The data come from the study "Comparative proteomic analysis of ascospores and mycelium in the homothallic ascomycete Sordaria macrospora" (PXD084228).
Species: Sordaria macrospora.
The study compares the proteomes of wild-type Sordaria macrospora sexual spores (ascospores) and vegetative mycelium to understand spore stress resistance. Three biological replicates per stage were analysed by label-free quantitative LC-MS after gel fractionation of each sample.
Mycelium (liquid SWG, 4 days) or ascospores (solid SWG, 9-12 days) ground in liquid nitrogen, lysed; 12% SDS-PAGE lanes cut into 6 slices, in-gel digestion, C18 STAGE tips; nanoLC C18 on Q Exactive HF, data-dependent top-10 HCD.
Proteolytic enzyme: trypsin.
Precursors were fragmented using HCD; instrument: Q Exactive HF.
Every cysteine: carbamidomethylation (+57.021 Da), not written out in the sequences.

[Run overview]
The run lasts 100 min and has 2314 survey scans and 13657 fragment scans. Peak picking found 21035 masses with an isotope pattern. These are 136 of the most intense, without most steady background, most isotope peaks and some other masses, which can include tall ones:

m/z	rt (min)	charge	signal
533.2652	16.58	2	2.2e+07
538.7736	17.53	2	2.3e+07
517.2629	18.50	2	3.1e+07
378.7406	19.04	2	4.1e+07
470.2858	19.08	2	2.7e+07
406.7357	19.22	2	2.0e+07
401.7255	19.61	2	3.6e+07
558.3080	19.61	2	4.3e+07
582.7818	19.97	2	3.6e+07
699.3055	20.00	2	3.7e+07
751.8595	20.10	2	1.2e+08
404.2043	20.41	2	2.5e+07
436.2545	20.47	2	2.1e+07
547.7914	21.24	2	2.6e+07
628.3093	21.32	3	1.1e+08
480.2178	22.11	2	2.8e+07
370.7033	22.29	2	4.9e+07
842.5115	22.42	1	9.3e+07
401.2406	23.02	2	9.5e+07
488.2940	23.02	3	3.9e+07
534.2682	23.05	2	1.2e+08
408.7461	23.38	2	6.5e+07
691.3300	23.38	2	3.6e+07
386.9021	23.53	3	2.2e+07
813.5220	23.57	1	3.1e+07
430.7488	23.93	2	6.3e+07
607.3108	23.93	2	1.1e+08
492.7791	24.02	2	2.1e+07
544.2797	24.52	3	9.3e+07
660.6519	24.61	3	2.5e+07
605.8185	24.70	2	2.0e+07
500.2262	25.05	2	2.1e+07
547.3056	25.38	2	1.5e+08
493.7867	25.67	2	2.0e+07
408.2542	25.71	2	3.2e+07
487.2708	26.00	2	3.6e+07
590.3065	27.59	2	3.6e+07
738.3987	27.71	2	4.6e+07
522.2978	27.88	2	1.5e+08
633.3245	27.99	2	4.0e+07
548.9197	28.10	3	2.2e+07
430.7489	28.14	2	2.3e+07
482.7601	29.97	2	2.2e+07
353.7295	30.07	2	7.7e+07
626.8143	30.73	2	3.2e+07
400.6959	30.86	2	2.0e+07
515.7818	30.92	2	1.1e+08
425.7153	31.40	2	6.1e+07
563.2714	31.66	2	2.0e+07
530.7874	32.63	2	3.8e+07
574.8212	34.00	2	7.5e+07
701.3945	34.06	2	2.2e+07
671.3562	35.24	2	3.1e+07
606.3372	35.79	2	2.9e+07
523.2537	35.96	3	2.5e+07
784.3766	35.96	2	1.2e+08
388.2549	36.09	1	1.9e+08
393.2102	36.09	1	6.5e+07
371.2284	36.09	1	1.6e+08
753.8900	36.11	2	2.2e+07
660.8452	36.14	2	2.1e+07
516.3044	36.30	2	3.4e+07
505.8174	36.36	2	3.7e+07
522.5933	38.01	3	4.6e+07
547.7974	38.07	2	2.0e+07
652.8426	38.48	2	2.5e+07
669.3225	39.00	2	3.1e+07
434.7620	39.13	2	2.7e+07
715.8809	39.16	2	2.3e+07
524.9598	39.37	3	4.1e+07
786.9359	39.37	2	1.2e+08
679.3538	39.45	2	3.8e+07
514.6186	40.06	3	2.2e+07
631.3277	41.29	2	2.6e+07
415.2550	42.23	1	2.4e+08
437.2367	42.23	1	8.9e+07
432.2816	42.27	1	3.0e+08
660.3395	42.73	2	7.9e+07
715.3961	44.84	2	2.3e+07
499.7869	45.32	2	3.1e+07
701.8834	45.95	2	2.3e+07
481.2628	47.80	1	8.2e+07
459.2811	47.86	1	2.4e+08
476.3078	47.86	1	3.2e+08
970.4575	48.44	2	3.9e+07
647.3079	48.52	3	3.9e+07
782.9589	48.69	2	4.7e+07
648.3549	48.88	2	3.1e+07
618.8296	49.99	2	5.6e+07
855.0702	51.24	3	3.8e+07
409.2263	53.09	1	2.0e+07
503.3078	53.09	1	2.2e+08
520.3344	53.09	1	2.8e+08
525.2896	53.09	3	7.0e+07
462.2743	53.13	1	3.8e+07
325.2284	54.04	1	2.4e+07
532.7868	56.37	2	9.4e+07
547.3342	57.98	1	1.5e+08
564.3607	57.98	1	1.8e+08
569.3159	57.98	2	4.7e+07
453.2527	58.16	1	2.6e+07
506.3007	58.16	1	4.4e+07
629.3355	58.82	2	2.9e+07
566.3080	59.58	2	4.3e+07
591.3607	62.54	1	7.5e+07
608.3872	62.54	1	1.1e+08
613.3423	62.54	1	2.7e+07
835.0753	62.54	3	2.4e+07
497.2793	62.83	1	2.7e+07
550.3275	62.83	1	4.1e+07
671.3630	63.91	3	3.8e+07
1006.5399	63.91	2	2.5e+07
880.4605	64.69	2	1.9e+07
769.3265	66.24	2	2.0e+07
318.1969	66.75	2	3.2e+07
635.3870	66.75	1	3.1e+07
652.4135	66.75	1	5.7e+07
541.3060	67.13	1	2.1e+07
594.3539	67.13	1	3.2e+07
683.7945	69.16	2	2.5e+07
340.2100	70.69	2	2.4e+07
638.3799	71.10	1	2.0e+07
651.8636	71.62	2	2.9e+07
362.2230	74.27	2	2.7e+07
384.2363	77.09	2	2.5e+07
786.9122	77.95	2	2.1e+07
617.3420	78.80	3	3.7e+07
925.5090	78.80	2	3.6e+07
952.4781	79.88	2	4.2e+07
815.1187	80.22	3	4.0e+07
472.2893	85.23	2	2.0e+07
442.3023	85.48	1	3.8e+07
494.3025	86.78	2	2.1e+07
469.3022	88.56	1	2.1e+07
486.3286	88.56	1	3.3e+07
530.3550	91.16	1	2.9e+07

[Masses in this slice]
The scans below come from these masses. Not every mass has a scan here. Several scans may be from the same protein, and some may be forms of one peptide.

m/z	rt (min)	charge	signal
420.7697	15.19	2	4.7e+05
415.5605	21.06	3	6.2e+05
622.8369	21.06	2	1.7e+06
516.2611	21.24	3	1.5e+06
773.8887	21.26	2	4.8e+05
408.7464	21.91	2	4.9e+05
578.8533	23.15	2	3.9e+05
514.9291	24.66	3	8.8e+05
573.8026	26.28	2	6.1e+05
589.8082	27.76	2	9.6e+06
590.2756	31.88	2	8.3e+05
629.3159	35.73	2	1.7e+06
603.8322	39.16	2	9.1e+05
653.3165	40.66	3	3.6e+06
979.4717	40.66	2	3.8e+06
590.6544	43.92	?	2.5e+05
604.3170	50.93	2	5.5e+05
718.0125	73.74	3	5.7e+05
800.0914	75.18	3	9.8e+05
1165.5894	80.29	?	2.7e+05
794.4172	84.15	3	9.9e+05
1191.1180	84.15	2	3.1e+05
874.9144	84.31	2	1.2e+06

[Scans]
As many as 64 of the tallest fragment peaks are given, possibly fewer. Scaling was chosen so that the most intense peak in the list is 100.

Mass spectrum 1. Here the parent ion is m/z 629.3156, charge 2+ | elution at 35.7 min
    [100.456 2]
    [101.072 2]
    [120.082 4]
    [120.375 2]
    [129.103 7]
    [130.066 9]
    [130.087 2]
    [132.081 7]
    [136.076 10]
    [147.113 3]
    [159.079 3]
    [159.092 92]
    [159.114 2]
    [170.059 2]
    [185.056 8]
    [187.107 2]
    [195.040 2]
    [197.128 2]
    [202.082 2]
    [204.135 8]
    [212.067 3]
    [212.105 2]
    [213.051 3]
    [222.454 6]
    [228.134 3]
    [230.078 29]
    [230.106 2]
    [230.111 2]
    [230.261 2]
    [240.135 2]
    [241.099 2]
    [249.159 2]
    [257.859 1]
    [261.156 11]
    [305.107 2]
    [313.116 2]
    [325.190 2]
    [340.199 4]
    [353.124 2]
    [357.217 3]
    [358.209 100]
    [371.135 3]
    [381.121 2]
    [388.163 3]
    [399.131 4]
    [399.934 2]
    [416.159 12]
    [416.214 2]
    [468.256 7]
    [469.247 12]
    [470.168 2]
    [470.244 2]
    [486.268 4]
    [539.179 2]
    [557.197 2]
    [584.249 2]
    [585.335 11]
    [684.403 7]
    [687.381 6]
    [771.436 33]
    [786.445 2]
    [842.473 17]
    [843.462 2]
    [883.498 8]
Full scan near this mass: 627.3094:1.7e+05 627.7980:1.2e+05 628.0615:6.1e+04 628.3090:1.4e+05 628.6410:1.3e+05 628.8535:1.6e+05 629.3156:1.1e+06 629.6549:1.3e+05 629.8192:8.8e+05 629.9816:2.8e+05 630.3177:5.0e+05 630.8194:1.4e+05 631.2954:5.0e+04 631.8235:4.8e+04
Interpreted peaks:
147.113	y1
204.135	y2
261.156	y3
358.209	y4
486.268	y5
585.335	y6
684.403	y7
771.436	y8
842.473	y9
230.078	b2
416.159	b3
129.103	y1-H2O
130.087	y1-NH3
187.107	y2-NH3
340.199	y4-H2O
212.067	b2-H2O
213.051	b2-NH3
399.131	b3-NH3
470.168	b4-NH3
557.197	b5-NH3
202.082	a2
388.163	a3
212.105	internal PGG
228.134	internal VQ
325.190	internal VQP
357.217	internal ASVV
101.072	Q immonium
159.092	W immonium
Assignment: DNWASVVQPGGK
Chance of being right: 99%
From: aspartyl aminopeptidase (SMACR_08078, A0A8S8ZSI8)

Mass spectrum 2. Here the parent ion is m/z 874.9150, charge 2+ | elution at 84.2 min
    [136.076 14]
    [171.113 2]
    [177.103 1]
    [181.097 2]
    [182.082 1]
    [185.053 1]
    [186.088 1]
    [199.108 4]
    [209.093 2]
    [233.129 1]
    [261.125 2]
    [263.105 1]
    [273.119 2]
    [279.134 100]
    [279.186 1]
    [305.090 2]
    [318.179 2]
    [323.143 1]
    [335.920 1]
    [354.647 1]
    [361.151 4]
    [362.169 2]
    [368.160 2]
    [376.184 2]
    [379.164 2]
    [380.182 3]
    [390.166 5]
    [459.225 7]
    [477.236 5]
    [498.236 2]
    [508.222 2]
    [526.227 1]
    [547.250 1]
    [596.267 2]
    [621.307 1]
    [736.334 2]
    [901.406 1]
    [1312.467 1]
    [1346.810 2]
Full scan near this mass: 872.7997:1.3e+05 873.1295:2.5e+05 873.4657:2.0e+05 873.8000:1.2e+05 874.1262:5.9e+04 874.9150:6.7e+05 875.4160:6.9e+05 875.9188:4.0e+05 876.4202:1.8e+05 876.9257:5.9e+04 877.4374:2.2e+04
Interpreted peaks:
182.082	y1
279.134	y2
380.182	y3
477.236	y4
379.164	b4
526.227	b5
901.406	b8
261.125	y2-H2O
362.169	y3-H2O
459.225	y4-H2O
361.151	b4-H2O
508.222	b5-H2O
621.307	b6-H2O
736.334	b7-H2O
498.236	a5
171.113	internal PT-CO
181.097	internal PT-H2O
186.088	internal NA
199.108	internal PT
263.105	internal DF
273.119	internal NAS
368.160	internal YGF
376.184	internal FLD
136.076	Y immonium
Assignment: SAYGFLDFVNASPTPY
Chance of being right: 90%
From: aspartyl aminopeptidase (SMACR_08078, A0A8S8ZSI8)

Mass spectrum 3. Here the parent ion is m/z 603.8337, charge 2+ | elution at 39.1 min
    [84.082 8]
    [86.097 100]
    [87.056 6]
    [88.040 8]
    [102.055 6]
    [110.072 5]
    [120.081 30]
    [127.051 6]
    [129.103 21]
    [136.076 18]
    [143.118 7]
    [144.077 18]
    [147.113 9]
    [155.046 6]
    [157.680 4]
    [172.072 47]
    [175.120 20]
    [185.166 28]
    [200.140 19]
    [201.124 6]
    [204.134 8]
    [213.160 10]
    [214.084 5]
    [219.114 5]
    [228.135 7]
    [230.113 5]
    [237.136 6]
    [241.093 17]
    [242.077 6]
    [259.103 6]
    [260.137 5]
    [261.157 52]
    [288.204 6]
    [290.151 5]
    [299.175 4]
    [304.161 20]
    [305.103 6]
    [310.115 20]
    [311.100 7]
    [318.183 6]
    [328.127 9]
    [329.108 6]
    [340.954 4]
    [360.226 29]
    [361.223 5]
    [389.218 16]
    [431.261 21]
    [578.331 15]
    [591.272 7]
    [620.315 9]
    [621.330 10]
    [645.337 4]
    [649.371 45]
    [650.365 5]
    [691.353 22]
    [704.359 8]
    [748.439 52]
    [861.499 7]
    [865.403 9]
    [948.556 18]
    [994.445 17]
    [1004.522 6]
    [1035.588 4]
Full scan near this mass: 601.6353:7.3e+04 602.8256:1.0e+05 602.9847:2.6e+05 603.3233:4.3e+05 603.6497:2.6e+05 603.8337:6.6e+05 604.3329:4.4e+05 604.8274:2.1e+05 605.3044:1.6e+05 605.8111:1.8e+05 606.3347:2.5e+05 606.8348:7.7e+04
Interpreted peaks:
147.113	y1
204.134	y2
261.157	y3
360.226	y4
431.261	y5
578.331	y6
649.371	y7
748.439	y8
948.556	y10
1035.588	y11
172.072	b2
259.103	b3
129.103	y1-H2O
155.046	b2-NH3
241.093	b3-H2O
242.077	b3-NH3
328.127	b4-H2O
329.108	b4-NH3
87.056	a1
144.077	a2
185.166	internal IV-CO
201.124	internal SI
213.160	internal IV
219.114	internal AF
228.135	internal AVG
290.151	internal AFA
318.183	internal VAF
389.218	internal VAFA
84.082	K-NH3 immonium
86.097	L/I immonium
120.081	F immonium
Assignment: NGSSIVAFAVGGK
Chance of being right: 99%
From: aspartyl aminopeptidase (SMACR_08078, A0A8S8ZSI8)
Another precursor seems to contribute: HVSPAGAAIGLELTADER/3 at m/z 602.99, with y1 175.120, b2 237.136, y2 304.161, y5 591.272, b7 620.315, b8 691.353, y6 704.359

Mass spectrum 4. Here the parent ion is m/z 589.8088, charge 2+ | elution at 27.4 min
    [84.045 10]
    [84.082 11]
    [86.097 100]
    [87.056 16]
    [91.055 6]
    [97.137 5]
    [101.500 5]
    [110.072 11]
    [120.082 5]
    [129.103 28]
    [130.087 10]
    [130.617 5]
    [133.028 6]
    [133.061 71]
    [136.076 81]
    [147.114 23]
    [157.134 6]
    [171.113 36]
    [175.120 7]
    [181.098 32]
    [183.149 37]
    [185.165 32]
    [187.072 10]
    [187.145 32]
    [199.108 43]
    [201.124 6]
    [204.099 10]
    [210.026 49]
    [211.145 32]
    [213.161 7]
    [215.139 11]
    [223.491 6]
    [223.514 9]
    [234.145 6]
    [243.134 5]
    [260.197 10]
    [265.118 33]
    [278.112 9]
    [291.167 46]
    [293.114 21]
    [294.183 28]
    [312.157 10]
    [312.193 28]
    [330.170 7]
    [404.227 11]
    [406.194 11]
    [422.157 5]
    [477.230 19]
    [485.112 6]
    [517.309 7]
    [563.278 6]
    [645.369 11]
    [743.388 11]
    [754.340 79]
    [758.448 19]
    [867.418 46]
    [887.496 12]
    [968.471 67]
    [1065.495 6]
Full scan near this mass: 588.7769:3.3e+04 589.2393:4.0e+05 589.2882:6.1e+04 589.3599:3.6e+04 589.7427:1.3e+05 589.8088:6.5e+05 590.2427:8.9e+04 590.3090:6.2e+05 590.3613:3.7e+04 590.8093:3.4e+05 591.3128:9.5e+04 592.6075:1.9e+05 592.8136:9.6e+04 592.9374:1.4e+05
Interpreted peaks:
147.114	y1
234.145	y2
291.167	y3
406.194	y4
477.230	y5
754.340	y7
867.418	y8
968.471	y9
211.145	b2
312.193	b3
129.103	y1-H2O
130.087	y1-NH3
294.183	b3-H2O
183.149	a2
171.113	internal PT-CO
181.098	internal PT-H2O
187.072	internal AD
187.145	internal TL-CO
199.108	internal PT
215.139	internal TL
278.112	internal YN
84.082	K-NH3 immonium
86.097	L/I immonium
87.056	N immonium
136.076	Y immonium
Assignment: LPTLYNADGSK
Chance of being right: 99%
From: Amine oxidase domain-containing protein (SMACR_02507, A0A8S8ZV60)

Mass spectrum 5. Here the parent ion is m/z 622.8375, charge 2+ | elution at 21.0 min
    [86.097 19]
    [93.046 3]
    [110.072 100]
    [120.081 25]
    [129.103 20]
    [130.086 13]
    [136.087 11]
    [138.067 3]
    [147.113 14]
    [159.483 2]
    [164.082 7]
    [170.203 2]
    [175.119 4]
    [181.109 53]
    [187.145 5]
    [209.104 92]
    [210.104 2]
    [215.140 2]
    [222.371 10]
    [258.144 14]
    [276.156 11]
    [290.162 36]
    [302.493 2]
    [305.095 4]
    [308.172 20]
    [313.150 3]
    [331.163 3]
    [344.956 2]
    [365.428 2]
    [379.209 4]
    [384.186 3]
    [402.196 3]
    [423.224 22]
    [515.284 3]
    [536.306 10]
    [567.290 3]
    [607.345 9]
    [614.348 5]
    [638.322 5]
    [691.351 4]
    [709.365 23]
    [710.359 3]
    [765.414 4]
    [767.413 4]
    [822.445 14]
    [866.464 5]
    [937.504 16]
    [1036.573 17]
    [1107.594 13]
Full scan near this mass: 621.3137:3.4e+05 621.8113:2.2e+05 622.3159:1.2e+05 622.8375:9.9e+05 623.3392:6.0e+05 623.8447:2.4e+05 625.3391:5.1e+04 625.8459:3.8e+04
Interpreted peaks:
147.113	y1
276.156	y2
423.224	y3
536.306	y4
607.345	y5
765.414	y7
866.464	y8
937.504	y9
1036.573	y10
1107.594	y11
209.104	b2
308.172	b3
379.209	b4
567.290	b6
638.322	b7
709.365	b8
822.445	b9
129.103	y1-H2O
130.086	y1-NH3
258.144	y2-H2O
290.162	b3-H2O
691.351	b8-H2O
181.109	a2
331.163	internal ATSA
86.097	L/I immonium
110.072	H immonium
120.081	F immonium
Assignment: HAVATSAALFEK
Chance of being right: 99%
From: aspartyl aminopeptidase (SMACR_08078, A0A8S8ZSI8)

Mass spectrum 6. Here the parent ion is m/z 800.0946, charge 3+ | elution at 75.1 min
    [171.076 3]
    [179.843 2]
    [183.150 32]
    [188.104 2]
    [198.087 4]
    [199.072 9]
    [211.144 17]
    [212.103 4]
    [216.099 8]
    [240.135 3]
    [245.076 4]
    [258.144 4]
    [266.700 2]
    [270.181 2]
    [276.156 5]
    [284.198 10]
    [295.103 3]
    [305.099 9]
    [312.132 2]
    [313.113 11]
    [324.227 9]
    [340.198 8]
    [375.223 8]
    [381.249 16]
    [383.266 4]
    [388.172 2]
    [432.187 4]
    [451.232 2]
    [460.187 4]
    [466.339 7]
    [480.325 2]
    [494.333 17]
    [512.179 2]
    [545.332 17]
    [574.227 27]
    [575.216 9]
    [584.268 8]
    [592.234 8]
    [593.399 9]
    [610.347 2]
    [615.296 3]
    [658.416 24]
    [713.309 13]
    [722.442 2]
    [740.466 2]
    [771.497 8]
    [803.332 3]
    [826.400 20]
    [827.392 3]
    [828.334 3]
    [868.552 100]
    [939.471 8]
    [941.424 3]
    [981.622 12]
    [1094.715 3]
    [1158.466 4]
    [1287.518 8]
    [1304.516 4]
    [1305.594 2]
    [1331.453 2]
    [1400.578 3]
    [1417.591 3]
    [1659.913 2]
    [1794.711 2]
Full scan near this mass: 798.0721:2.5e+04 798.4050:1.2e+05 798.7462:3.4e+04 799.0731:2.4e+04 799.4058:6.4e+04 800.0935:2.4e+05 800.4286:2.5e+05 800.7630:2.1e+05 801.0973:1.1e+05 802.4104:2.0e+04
Interpreted peaks:
276.156	y2
375.223	y3
545.332	y5
658.416	y6
771.497	y7
868.552	y8
981.622	y9
1094.715	y10
216.099	b2
592.234	b5
803.332	b7
1304.516	b11
258.144	y2-H2O
198.087	b2-H2O
199.072	b2-NH3
312.132	b3-H2O
313.113	b3-NH3
460.187	b4-NH3
574.227	b5-H2O
575.216	b5-NH3
1158.466	b10-NH3
1287.518	b11-NH3
1400.578	b12-NH3
188.104	a2
183.150	internal LP-CO
211.144	internal LP
212.103	internal PN
245.076	internal ED
270.181	internal GLV
284.198	internal ILG
324.227	internal LLP
340.198	internal PNK
381.249	internal PILG
383.266	internal LGLV
494.333	internal PILGL
584.268	internal PNKED
593.399	internal PILGLV
713.309	internal PNKEDE
Assignment: QSNFDPNKEDELLPILGLVEK
Chance of being right: 99%
From: aspartyl aminopeptidase (SMACR_08078, A0A8S8ZSI8)

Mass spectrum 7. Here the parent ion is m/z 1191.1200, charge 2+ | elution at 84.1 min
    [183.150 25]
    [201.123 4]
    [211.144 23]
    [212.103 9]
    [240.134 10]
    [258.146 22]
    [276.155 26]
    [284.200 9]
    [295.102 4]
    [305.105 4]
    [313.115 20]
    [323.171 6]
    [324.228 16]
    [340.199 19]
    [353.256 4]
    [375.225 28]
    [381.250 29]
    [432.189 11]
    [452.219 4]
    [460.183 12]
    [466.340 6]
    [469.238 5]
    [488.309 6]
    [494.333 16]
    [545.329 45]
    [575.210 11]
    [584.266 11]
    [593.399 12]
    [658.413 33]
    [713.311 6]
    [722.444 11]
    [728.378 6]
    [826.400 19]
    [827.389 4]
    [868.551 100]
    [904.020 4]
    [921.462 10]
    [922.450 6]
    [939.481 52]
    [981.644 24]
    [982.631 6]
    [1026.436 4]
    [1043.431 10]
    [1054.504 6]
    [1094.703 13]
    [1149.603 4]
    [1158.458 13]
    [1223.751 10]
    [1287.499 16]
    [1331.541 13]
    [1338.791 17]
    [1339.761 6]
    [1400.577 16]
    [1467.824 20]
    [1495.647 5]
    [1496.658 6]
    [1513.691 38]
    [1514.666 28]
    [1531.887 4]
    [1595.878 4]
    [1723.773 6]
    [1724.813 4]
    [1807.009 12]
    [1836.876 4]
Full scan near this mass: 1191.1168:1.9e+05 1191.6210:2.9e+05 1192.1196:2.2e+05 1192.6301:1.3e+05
Relative to scan 6, this peptide measures about 17.04 Da lighter. Shared peaks include that scan's y2, y3, y5, y6, y8, y9 and y10. Moved by the same mass: scan 6's b5 to 575.210, b11 to 1287.499.
Interpreted peaks:
276.155	y2
375.225	y3
488.309	y4
545.329	y5
658.413	y6
868.551	y8
981.644	y9
1094.703	y10
1223.751	y11
1338.791	y12
1467.824	y13
1807.009	y16
904.020	y16++
313.115	b3
460.183	b4
575.210	b5
1043.431	b9
1158.458	b10
1287.499	b11
1400.577	b12
1513.691	b13
1836.876	b16
258.146	y2-H2O
295.102	b3-H2O
1026.436	b9-NH3
1495.647	b13-H2O
1496.658	b13-NH3
432.189	a4
183.150	internal LP-CO
211.144	internal LP
212.103	internal PN
324.228	internal LLP
340.199	internal PNK
381.250	internal PILG
469.238	internal PNKE
494.333	internal PILGL
584.266	internal PNKED
593.399	internal PILGLV
713.311	internal PNKEDE
Assignment: (pyro)-QSNFDPNKEDELLPILGLVEK
Chance of being right: 99%
From: aspartyl aminopeptidase (SMACR_08078, A0A8S8ZSI8)

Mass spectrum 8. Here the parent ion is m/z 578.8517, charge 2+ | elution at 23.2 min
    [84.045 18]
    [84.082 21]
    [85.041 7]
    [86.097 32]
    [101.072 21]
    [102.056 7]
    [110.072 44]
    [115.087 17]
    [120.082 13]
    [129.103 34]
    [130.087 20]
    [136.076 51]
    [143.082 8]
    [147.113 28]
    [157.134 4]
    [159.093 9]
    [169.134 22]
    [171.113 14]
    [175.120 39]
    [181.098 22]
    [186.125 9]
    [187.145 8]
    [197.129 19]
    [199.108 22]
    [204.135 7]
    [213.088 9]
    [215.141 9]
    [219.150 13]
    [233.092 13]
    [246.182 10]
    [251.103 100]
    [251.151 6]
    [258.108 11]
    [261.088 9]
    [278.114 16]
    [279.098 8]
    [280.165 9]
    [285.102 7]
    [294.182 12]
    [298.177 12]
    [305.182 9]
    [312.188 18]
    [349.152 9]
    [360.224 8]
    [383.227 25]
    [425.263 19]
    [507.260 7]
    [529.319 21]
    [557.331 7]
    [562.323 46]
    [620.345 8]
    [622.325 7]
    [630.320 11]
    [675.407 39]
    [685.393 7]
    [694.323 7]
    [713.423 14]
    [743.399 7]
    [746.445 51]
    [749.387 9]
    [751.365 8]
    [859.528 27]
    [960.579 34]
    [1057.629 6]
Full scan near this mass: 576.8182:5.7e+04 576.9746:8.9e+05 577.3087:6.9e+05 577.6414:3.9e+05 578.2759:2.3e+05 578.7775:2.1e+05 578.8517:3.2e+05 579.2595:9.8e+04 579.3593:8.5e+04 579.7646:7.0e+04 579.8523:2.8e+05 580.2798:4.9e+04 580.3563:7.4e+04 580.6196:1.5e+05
Interpreted peaks:
175.120	y1
425.263	y3
562.323	y4
675.407	y5
746.445	y6
859.528	y7
960.579	y8
1057.629	y9
529.319	y9++
197.129	b2
298.177	b3
280.165	b3-H2O
169.134	a2
86.097	L/I immonium
110.072	H immonium
Assignment: VPTLAIHLHR
Chance of being right: 99%
From: aspartyl aminopeptidase (SMACR_08078, A0A8S8ZSI8)

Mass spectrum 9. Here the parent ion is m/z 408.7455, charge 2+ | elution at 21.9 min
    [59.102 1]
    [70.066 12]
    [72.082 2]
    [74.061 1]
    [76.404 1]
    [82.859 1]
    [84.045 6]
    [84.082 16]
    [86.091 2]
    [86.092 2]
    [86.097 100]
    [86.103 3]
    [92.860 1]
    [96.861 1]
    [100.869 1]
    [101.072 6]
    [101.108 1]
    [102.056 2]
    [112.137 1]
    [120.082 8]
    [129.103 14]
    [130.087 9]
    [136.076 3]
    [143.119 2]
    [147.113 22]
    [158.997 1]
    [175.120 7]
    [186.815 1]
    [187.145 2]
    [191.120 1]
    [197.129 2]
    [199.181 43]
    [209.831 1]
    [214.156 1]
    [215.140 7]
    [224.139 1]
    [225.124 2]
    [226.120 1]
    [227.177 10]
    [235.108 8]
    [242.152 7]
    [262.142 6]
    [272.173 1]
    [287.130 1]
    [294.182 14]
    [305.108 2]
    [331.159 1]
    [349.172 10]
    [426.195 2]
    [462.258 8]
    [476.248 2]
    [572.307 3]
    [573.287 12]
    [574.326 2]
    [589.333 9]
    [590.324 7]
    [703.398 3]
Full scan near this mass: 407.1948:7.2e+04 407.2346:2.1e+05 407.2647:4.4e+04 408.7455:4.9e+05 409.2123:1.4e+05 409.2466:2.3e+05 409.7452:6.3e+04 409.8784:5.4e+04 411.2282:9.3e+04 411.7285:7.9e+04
Interpreted peaks:
147.113	y1
262.142	y2
349.172	y3
462.258	y4
590.324	y5
703.398	y6
227.177	b2
129.103	y1-H2O
130.087	y1-NH3
331.159	y3-H2O
572.307	y5-H2O
573.287	y5-NH3
199.181	a2
214.156	internal LQ-CO
242.152	internal LQ
84.045	Q-NH3 immonium
84.082	K-NH3 immonium
86.097	L/I immonium
101.072	Q immonium
101.108	K immonium
Assignment: LLQLSDK
Chance of being right: 99%
From: Pantetheine-phosphate adenylyltransferase family protein (SMACR_07437, A0A8S8ZP80)

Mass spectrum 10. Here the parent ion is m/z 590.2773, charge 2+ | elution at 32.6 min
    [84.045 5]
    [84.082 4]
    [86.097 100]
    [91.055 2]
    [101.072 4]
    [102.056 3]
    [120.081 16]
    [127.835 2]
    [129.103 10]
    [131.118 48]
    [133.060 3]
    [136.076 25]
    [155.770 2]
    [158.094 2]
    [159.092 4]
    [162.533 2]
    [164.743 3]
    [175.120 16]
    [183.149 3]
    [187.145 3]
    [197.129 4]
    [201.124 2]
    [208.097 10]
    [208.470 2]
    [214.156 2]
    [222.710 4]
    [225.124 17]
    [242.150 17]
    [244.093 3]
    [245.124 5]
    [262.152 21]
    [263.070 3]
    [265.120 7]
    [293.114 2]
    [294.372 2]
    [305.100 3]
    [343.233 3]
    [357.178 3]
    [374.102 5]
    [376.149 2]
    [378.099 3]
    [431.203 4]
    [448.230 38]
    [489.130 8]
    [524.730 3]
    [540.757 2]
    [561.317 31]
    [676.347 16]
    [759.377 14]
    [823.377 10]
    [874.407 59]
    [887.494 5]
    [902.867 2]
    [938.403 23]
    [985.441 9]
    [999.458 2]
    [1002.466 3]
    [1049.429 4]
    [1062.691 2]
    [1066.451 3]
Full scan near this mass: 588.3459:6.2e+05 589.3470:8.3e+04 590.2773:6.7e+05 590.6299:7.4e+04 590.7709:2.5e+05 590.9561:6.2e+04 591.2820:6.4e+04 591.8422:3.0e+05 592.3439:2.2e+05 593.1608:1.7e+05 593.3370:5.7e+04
Interpreted peaks:
175.120	y1
262.152	y2
448.230	y3
561.317	y4
676.347	y5
823.377	y6
938.403	y7
1066.451	y8
242.150	b2
357.178	b3
158.094	y1-NH3
245.124	y2-NH3
431.203	y3-NH3
759.377	y6-CH4SO
874.407	y7-CH4SO
1002.466	y8-CH4SO
1049.429	y8-NH3
524.730	y8-H2O++
225.124	b2-NH3
214.156	a2
244.093	internal QD
263.070	internal DM(ox)
378.099	internal DM(ox)D
84.045	Q-NH3 immonium
86.097	L/I immonium
101.072	Q immonium
159.092	W immonium
Assignment: LQDM(ox)DIWSR
Chance of being right: 99%
From: Amine oxidase domain-containing protein (SMACR_02507, A0A8S8ZV60)

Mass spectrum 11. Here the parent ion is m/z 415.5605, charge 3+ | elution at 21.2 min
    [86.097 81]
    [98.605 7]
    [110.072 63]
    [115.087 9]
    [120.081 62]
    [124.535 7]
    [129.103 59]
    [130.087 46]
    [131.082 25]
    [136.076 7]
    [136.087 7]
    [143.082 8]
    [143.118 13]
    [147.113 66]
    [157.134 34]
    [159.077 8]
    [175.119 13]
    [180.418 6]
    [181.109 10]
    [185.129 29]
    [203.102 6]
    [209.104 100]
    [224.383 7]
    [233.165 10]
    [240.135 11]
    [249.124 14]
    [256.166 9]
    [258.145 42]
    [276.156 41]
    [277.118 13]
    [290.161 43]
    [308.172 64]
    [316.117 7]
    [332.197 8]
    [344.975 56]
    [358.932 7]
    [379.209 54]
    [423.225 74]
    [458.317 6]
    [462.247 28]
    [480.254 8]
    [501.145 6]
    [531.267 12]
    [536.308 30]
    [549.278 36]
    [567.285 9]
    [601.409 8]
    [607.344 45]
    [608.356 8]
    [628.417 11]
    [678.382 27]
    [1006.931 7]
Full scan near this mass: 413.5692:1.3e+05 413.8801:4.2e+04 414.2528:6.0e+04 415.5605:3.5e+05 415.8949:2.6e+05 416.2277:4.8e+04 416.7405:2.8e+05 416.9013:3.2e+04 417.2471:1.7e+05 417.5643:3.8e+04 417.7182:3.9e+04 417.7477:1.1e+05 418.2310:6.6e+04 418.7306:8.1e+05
Same neutral mass as scan 5, in a different charge state and at about the same time. The peaks in common include scan 5's b3, b4, b6, y1, y2, y3, y4 and y5.
Interpreted peaks:
147.113	y1
276.156	y2
423.225	y3
536.308	y4
607.344	y5
678.382	y6
209.104	b2
308.172	b3
379.209	b4
480.254	b5
567.285	b6
129.103	y1-H2O
130.087	y1-NH3
258.145	y2-H2O
290.161	b3-H2O
462.247	b5-H2O
549.278	b6-H2O
181.109	a2
115.087	internal AA-CO
131.082	internal SA-CO
143.082	internal AA
157.134	internal AL-CO
159.077	internal SA
185.129	internal AL
249.124	internal FE-CO
256.166	internal AAL
277.118	internal FE
332.197	internal ALF
86.097	L/I immonium
110.072	H immonium
120.081	F immonium
Assignment: HAVATSAALFEK
Chance of being right: 99%
From: aspartyl aminopeptidase (SMACR_08078, A0A8S8ZSI8)

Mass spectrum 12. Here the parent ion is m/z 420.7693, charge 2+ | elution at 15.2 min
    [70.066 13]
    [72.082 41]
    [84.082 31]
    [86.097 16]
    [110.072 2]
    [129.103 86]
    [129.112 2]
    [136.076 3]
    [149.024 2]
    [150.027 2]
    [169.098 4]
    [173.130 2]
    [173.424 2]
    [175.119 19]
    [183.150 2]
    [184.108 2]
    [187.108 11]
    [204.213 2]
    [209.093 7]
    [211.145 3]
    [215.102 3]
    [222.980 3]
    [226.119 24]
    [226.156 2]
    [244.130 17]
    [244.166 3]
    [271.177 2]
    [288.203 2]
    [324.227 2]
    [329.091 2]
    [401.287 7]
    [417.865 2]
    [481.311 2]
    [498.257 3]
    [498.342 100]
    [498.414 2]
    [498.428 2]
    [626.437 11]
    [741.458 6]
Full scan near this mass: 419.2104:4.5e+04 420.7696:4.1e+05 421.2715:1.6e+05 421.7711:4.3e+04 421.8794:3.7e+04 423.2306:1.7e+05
Interpreted peaks:
175.119	y1
288.203	y2
401.287	y3
498.342	y4
626.437	y5
741.458	y6
215.102	b2
271.177	y2-NH3
481.311	y4-NH3
187.108	a2
183.150	internal PI-CO
211.145	internal PI
226.156	internal KP
244.130	internal DK
324.227	internal PIL
70.066	P immonium
72.082	V immonium
84.082	K-NH3 immonium
86.097	L/I immonium
129.112	R immonium
Assignment: VDKPILR
Chance of being right: 99%
From: aspartyl aminopeptidase (SMACR_08078, A0A8S8ZSI8)

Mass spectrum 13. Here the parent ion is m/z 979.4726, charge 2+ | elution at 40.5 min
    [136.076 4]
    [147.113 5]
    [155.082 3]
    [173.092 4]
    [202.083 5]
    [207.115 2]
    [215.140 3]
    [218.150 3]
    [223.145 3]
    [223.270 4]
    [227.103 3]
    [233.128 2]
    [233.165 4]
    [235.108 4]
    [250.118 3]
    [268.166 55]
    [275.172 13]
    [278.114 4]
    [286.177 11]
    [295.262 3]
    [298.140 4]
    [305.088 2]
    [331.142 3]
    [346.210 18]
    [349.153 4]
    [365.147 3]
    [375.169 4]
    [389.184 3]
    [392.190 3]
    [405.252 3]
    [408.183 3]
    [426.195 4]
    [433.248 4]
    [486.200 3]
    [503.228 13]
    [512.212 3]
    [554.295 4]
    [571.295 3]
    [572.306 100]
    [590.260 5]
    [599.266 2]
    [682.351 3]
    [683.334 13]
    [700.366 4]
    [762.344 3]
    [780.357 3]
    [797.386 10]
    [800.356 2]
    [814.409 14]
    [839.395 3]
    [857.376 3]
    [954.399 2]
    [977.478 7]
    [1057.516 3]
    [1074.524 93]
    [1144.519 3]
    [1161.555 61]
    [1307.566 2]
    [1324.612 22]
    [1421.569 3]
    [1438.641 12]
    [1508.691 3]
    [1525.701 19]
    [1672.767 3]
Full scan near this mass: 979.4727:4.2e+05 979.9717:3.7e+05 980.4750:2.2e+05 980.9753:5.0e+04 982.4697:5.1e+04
Interpreted peaks:
147.113	y1
218.150	y2
275.172	y3
346.210	y4
572.306	y6
700.366	y7
814.409	y8
977.478	y9
1074.524	y10
1161.555	y11
1324.612	y12
1525.701	y14
1672.767	y15
173.092	b2
286.177	b3
433.248	b4
797.386	b7
554.295	y6-H2O
682.351	y7-H2O
683.334	y7-NH3
155.082	b2-H2O
268.166	b3-H2O
780.357	b7-NH3
405.252	a4
202.083	internal SN
207.115	internal FS-CO
215.140	internal TI
227.103	internal PE
235.108	internal FS
250.118	internal NY-CO
278.114	internal NY
298.140	internal PEA
331.142	internal FSN-H2O
349.153	internal FSN
365.147	internal SNY
375.169	internal PYN
503.228	internal PYNQ
512.212	internal FSNY
136.076	Y immonium
Assignment: ATIFSNYSPYNQPEAGAK
Chance of being right: 99%
From: Amine oxidase domain-containing protein (SMACR_02507, A0A8S8ZV60)

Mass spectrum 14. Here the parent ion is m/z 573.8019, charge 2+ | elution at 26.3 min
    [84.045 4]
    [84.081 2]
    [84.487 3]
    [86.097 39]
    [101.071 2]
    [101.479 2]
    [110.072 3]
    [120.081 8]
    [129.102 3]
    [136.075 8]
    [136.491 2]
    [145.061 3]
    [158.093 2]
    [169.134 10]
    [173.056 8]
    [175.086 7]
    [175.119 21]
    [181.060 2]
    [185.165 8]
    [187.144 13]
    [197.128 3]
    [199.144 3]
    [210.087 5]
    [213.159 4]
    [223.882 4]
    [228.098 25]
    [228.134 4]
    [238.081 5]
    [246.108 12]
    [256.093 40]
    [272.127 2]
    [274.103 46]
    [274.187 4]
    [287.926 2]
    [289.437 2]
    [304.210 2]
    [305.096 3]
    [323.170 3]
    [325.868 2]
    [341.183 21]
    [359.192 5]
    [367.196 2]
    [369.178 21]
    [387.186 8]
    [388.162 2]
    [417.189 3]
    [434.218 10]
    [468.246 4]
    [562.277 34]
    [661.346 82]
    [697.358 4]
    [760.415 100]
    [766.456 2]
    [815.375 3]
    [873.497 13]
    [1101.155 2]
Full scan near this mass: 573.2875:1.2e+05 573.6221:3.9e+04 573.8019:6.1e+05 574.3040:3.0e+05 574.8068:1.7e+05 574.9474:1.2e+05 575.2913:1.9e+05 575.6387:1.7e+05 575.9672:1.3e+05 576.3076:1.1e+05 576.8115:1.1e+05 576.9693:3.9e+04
Interpreted peaks:
175.119	y1
274.187	y2
434.218	y3
562.277	y4
661.346	y5
760.415	y6
873.497	y7
173.056	b2
274.103	b3
387.186	b4
158.093	y1-NH3
417.189	y3-NH3
256.093	b3-H2O
369.178	b4-H2O
468.246	b5-H2O
145.061	a2
246.108	a3
359.192	a4
185.165	internal IV-CO
199.144	internal VV
213.159	internal IV
228.134	internal VQ
388.162	internal VQC
84.045	Q-NH3 immonium
86.097	L/I immonium
101.071	Q immonium
Assignment: DGTIVVQCVR
Chance of being right: 99%
From: Pantetheine-phosphate adenylyltransferase family protein (SMACR_07437, A0A8S8ZP80)

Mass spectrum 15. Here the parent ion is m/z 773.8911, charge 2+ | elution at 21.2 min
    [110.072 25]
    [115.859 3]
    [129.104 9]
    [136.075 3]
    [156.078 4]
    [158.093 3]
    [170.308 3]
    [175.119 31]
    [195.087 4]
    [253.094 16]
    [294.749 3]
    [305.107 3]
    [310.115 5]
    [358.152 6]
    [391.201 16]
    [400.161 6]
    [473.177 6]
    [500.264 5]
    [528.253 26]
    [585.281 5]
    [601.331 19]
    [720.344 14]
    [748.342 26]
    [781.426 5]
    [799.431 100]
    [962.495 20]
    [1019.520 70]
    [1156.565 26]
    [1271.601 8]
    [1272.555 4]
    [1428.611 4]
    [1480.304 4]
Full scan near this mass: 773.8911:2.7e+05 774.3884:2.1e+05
Interpreted peaks:
175.119	y1
601.331	y5
799.431	y7
962.495	y8
1019.520	y9
1156.565	y10
1271.601	y11
391.201	b3
528.253	b4
585.281	b5
748.342	b6
158.093	y1-NH3
781.426	y7-H2O
500.264	a4
720.344	a6
195.087	internal HG
253.094	internal DH
310.115	internal DHG
358.152	internal HGY
400.161	internal FDH
473.177	internal DHGY
110.072	H immonium
136.075	Y immonium
Assignment: KFDHGYPTPSLER
Chance of being right: 99%
From: Amine oxidase domain-containing protein (SMACR_02507, A0A8S8ZV60)

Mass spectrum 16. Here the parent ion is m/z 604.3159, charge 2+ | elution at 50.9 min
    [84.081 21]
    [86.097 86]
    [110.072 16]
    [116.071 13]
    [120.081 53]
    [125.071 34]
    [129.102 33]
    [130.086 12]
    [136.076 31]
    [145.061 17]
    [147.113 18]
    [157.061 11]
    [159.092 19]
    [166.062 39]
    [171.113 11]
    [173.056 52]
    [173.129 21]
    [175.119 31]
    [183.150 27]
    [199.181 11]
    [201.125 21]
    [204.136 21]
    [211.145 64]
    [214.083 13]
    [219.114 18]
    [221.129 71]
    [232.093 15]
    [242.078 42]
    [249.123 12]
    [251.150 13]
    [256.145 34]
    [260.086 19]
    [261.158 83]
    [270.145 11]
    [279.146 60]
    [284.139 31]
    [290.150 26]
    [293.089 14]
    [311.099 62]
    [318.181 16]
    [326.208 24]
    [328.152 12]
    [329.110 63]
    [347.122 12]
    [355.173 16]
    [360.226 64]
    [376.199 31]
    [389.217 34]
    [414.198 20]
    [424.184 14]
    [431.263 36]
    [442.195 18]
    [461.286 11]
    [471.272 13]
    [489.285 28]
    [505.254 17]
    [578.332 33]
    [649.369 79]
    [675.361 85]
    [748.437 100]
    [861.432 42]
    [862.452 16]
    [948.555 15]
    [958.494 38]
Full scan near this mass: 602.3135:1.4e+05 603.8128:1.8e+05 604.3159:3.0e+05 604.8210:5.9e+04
Relative to scan 3, the neutral mass is about 0.96 Da heavier. Recurring here: that scan's y2, y3, y4, y5, y6, y7, y8 and y10.
Interpreted peaks:
147.113	y1
204.136	y2
261.158	y3
360.226	y4
431.263	y5
578.332	y6
649.369	y7
748.437	y8
948.555	y10
173.056	b2
260.086	b3
347.122	b4
129.102	y1-H2O
130.086	y1-NH3
242.078	b3-H2O
329.110	b4-H2O
442.195	b5-H2O
145.061	a2
232.093	a3
171.113	internal VA
173.129	internal SI-CO
201.125	internal SI
219.114	internal AF
290.150	internal AFA
318.181	internal VAF
389.217	internal VAFA
84.081	K-NH3 immonium
86.097	L/I immonium
120.081	F immonium
Assignment: N(deam)GSSIVAFAVGGK
Chance of being right: 99%
From: aspartyl aminopeptidase (SMACR_08078, A0A8S8ZSI8)

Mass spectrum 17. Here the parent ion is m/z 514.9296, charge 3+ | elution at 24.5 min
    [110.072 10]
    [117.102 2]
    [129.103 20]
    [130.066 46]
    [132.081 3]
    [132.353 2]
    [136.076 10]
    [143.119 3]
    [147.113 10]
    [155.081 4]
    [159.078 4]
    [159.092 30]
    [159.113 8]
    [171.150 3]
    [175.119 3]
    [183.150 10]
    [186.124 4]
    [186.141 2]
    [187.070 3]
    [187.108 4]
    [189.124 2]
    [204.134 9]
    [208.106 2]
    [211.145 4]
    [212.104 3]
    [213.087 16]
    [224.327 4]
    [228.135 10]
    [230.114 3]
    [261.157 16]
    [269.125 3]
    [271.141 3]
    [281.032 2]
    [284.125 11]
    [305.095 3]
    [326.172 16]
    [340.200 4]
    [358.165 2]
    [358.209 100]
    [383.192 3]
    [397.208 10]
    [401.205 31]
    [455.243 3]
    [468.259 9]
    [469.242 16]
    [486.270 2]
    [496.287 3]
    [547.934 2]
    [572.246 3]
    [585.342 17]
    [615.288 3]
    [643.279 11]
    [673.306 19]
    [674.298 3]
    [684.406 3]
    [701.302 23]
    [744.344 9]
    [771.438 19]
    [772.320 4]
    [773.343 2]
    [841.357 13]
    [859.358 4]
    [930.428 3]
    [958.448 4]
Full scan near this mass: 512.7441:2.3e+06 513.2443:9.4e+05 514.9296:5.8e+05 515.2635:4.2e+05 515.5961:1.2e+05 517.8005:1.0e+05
Relative to scan 1, this peptide measures about 285.15 Da heavier. Recurring here: scan 1's y1, y2, y3, y4, y5, y6, y7 and y8. Shifted by that mass: that scan's b3 to 701.302 (b5 here).
Interpreted peaks:
147.113	y1
204.134	y2
261.157	y3
358.209	y4
486.270	y5
585.342	y6
684.406	y7
771.438	y8
701.302	b5
958.448	b8
129.103	y1-H2O
186.124	y2-H2O
187.108	y2-NH3
340.200	y4-H2O
469.242	y5-NH3
269.125	b2-NH3
841.357	b7-H2O
673.306	a5
155.081	internal PG
159.078	internal AS
212.104	internal PGG
228.135	internal VQ
159.092	W immonium
Assignment: ERDNWASVVQPGGK
Chance of being right: 99%
From: aspartyl aminopeptidase (SMACR_08078, A0A8S8ZSI8)

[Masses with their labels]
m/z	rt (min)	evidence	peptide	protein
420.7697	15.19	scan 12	VDKPILR	aspartyl aminopeptidase (A0A8S8ZSI8)
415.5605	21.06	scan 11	HAVATSAALFEK	aspartyl aminopeptidase (A0A8S8ZSI8)
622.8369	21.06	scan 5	HAVATSAALFEK	aspartyl aminopeptidase (A0A8S8ZSI8)
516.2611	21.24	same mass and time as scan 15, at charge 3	KFDHGYPTPSLER	Amine oxidase domain-containing protein (A0A8S8ZV60)
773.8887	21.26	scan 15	KFDHGYPTPSLER	Amine oxidase domain-containing protein (A0A8S8ZV60)
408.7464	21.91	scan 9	LLQLSDK	Pantetheine-phosphate adenylyltransferase family protein (A0A8S8ZP80)
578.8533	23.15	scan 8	VPTLAIHLHR	aspartyl aminopeptidase (A0A8S8ZSI8)
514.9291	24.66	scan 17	ERDNWASVVQPGGK	aspartyl aminopeptidase (A0A8S8ZSI8)
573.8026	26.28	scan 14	DGTIVVQCVR	Pantetheine-phosphate adenylyltransferase family protein (A0A8S8ZP80)
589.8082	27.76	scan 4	LPTLYNADGSK	Amine oxidase domain-containing protein (A0A8S8ZV60)
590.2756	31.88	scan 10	LQDM(ox)DIWSR	Amine oxidase domain-containing protein (A0A8S8ZV60)
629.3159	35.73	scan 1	DNWASVVQPGGK	aspartyl aminopeptidase (A0A8S8ZSI8)
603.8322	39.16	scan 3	NGSSIVAFAVGGK	aspartyl aminopeptidase (A0A8S8ZSI8)
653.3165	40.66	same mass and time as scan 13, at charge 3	ATIFSNYSPYNQPEAGAK	Amine oxidase domain-containing protein (A0A8S8ZV60)
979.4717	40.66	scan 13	ATIFSNYSPYNQPEAGAK	Amine oxidase domain-containing protein (A0A8S8ZV60)
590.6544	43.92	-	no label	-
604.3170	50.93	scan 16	N(deam)GSSIVAFAVGGK	aspartyl aminopeptidase (A0A8S8ZSI8)
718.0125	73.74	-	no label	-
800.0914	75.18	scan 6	QSNFDPNKEDELLPILGLVEK	aspartyl aminopeptidase (A0A8S8ZSI8)
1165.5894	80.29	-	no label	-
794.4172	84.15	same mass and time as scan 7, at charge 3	(pyro)-QSNFDPNKEDELLPILGLVEK	aspartyl aminopeptidase (A0A8S8ZSI8)
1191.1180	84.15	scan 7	(pyro)-QSNFDPNKEDELLPILGLVEK	aspartyl aminopeptidase (A0A8S8ZSI8)
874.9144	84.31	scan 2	SAYGFLDFVNASPTPY	aspartyl aminopeptidase (A0A8S8ZSI8)

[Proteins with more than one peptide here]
- Scans 1, 2, 3, 5, 6, 7, 8, 11, 12, 16 and 17: 8 peptides of aspartyl aminopeptidase (SMACR_08078, A0A8S8ZSI8). These scans cover residues 56-83, 91-104, 110-122 and 197-234 of its 538 residues.
- Scans 4, 10, 13 and 15: 4 peptides of Amine oxidase domain-containing protein (SMACR_02507, A0A8S8ZV60). These scans cover residues 326-354, 412-424 and 435-443 of its 517 residues.
- Scans 9 and 14: 2 peptides of Pantetheine-phosphate adenylyltransferase family protein (SMACR_07437, A0A8S8ZP80). These scans cover residues 336-342 and 380-389 of its 483 residues.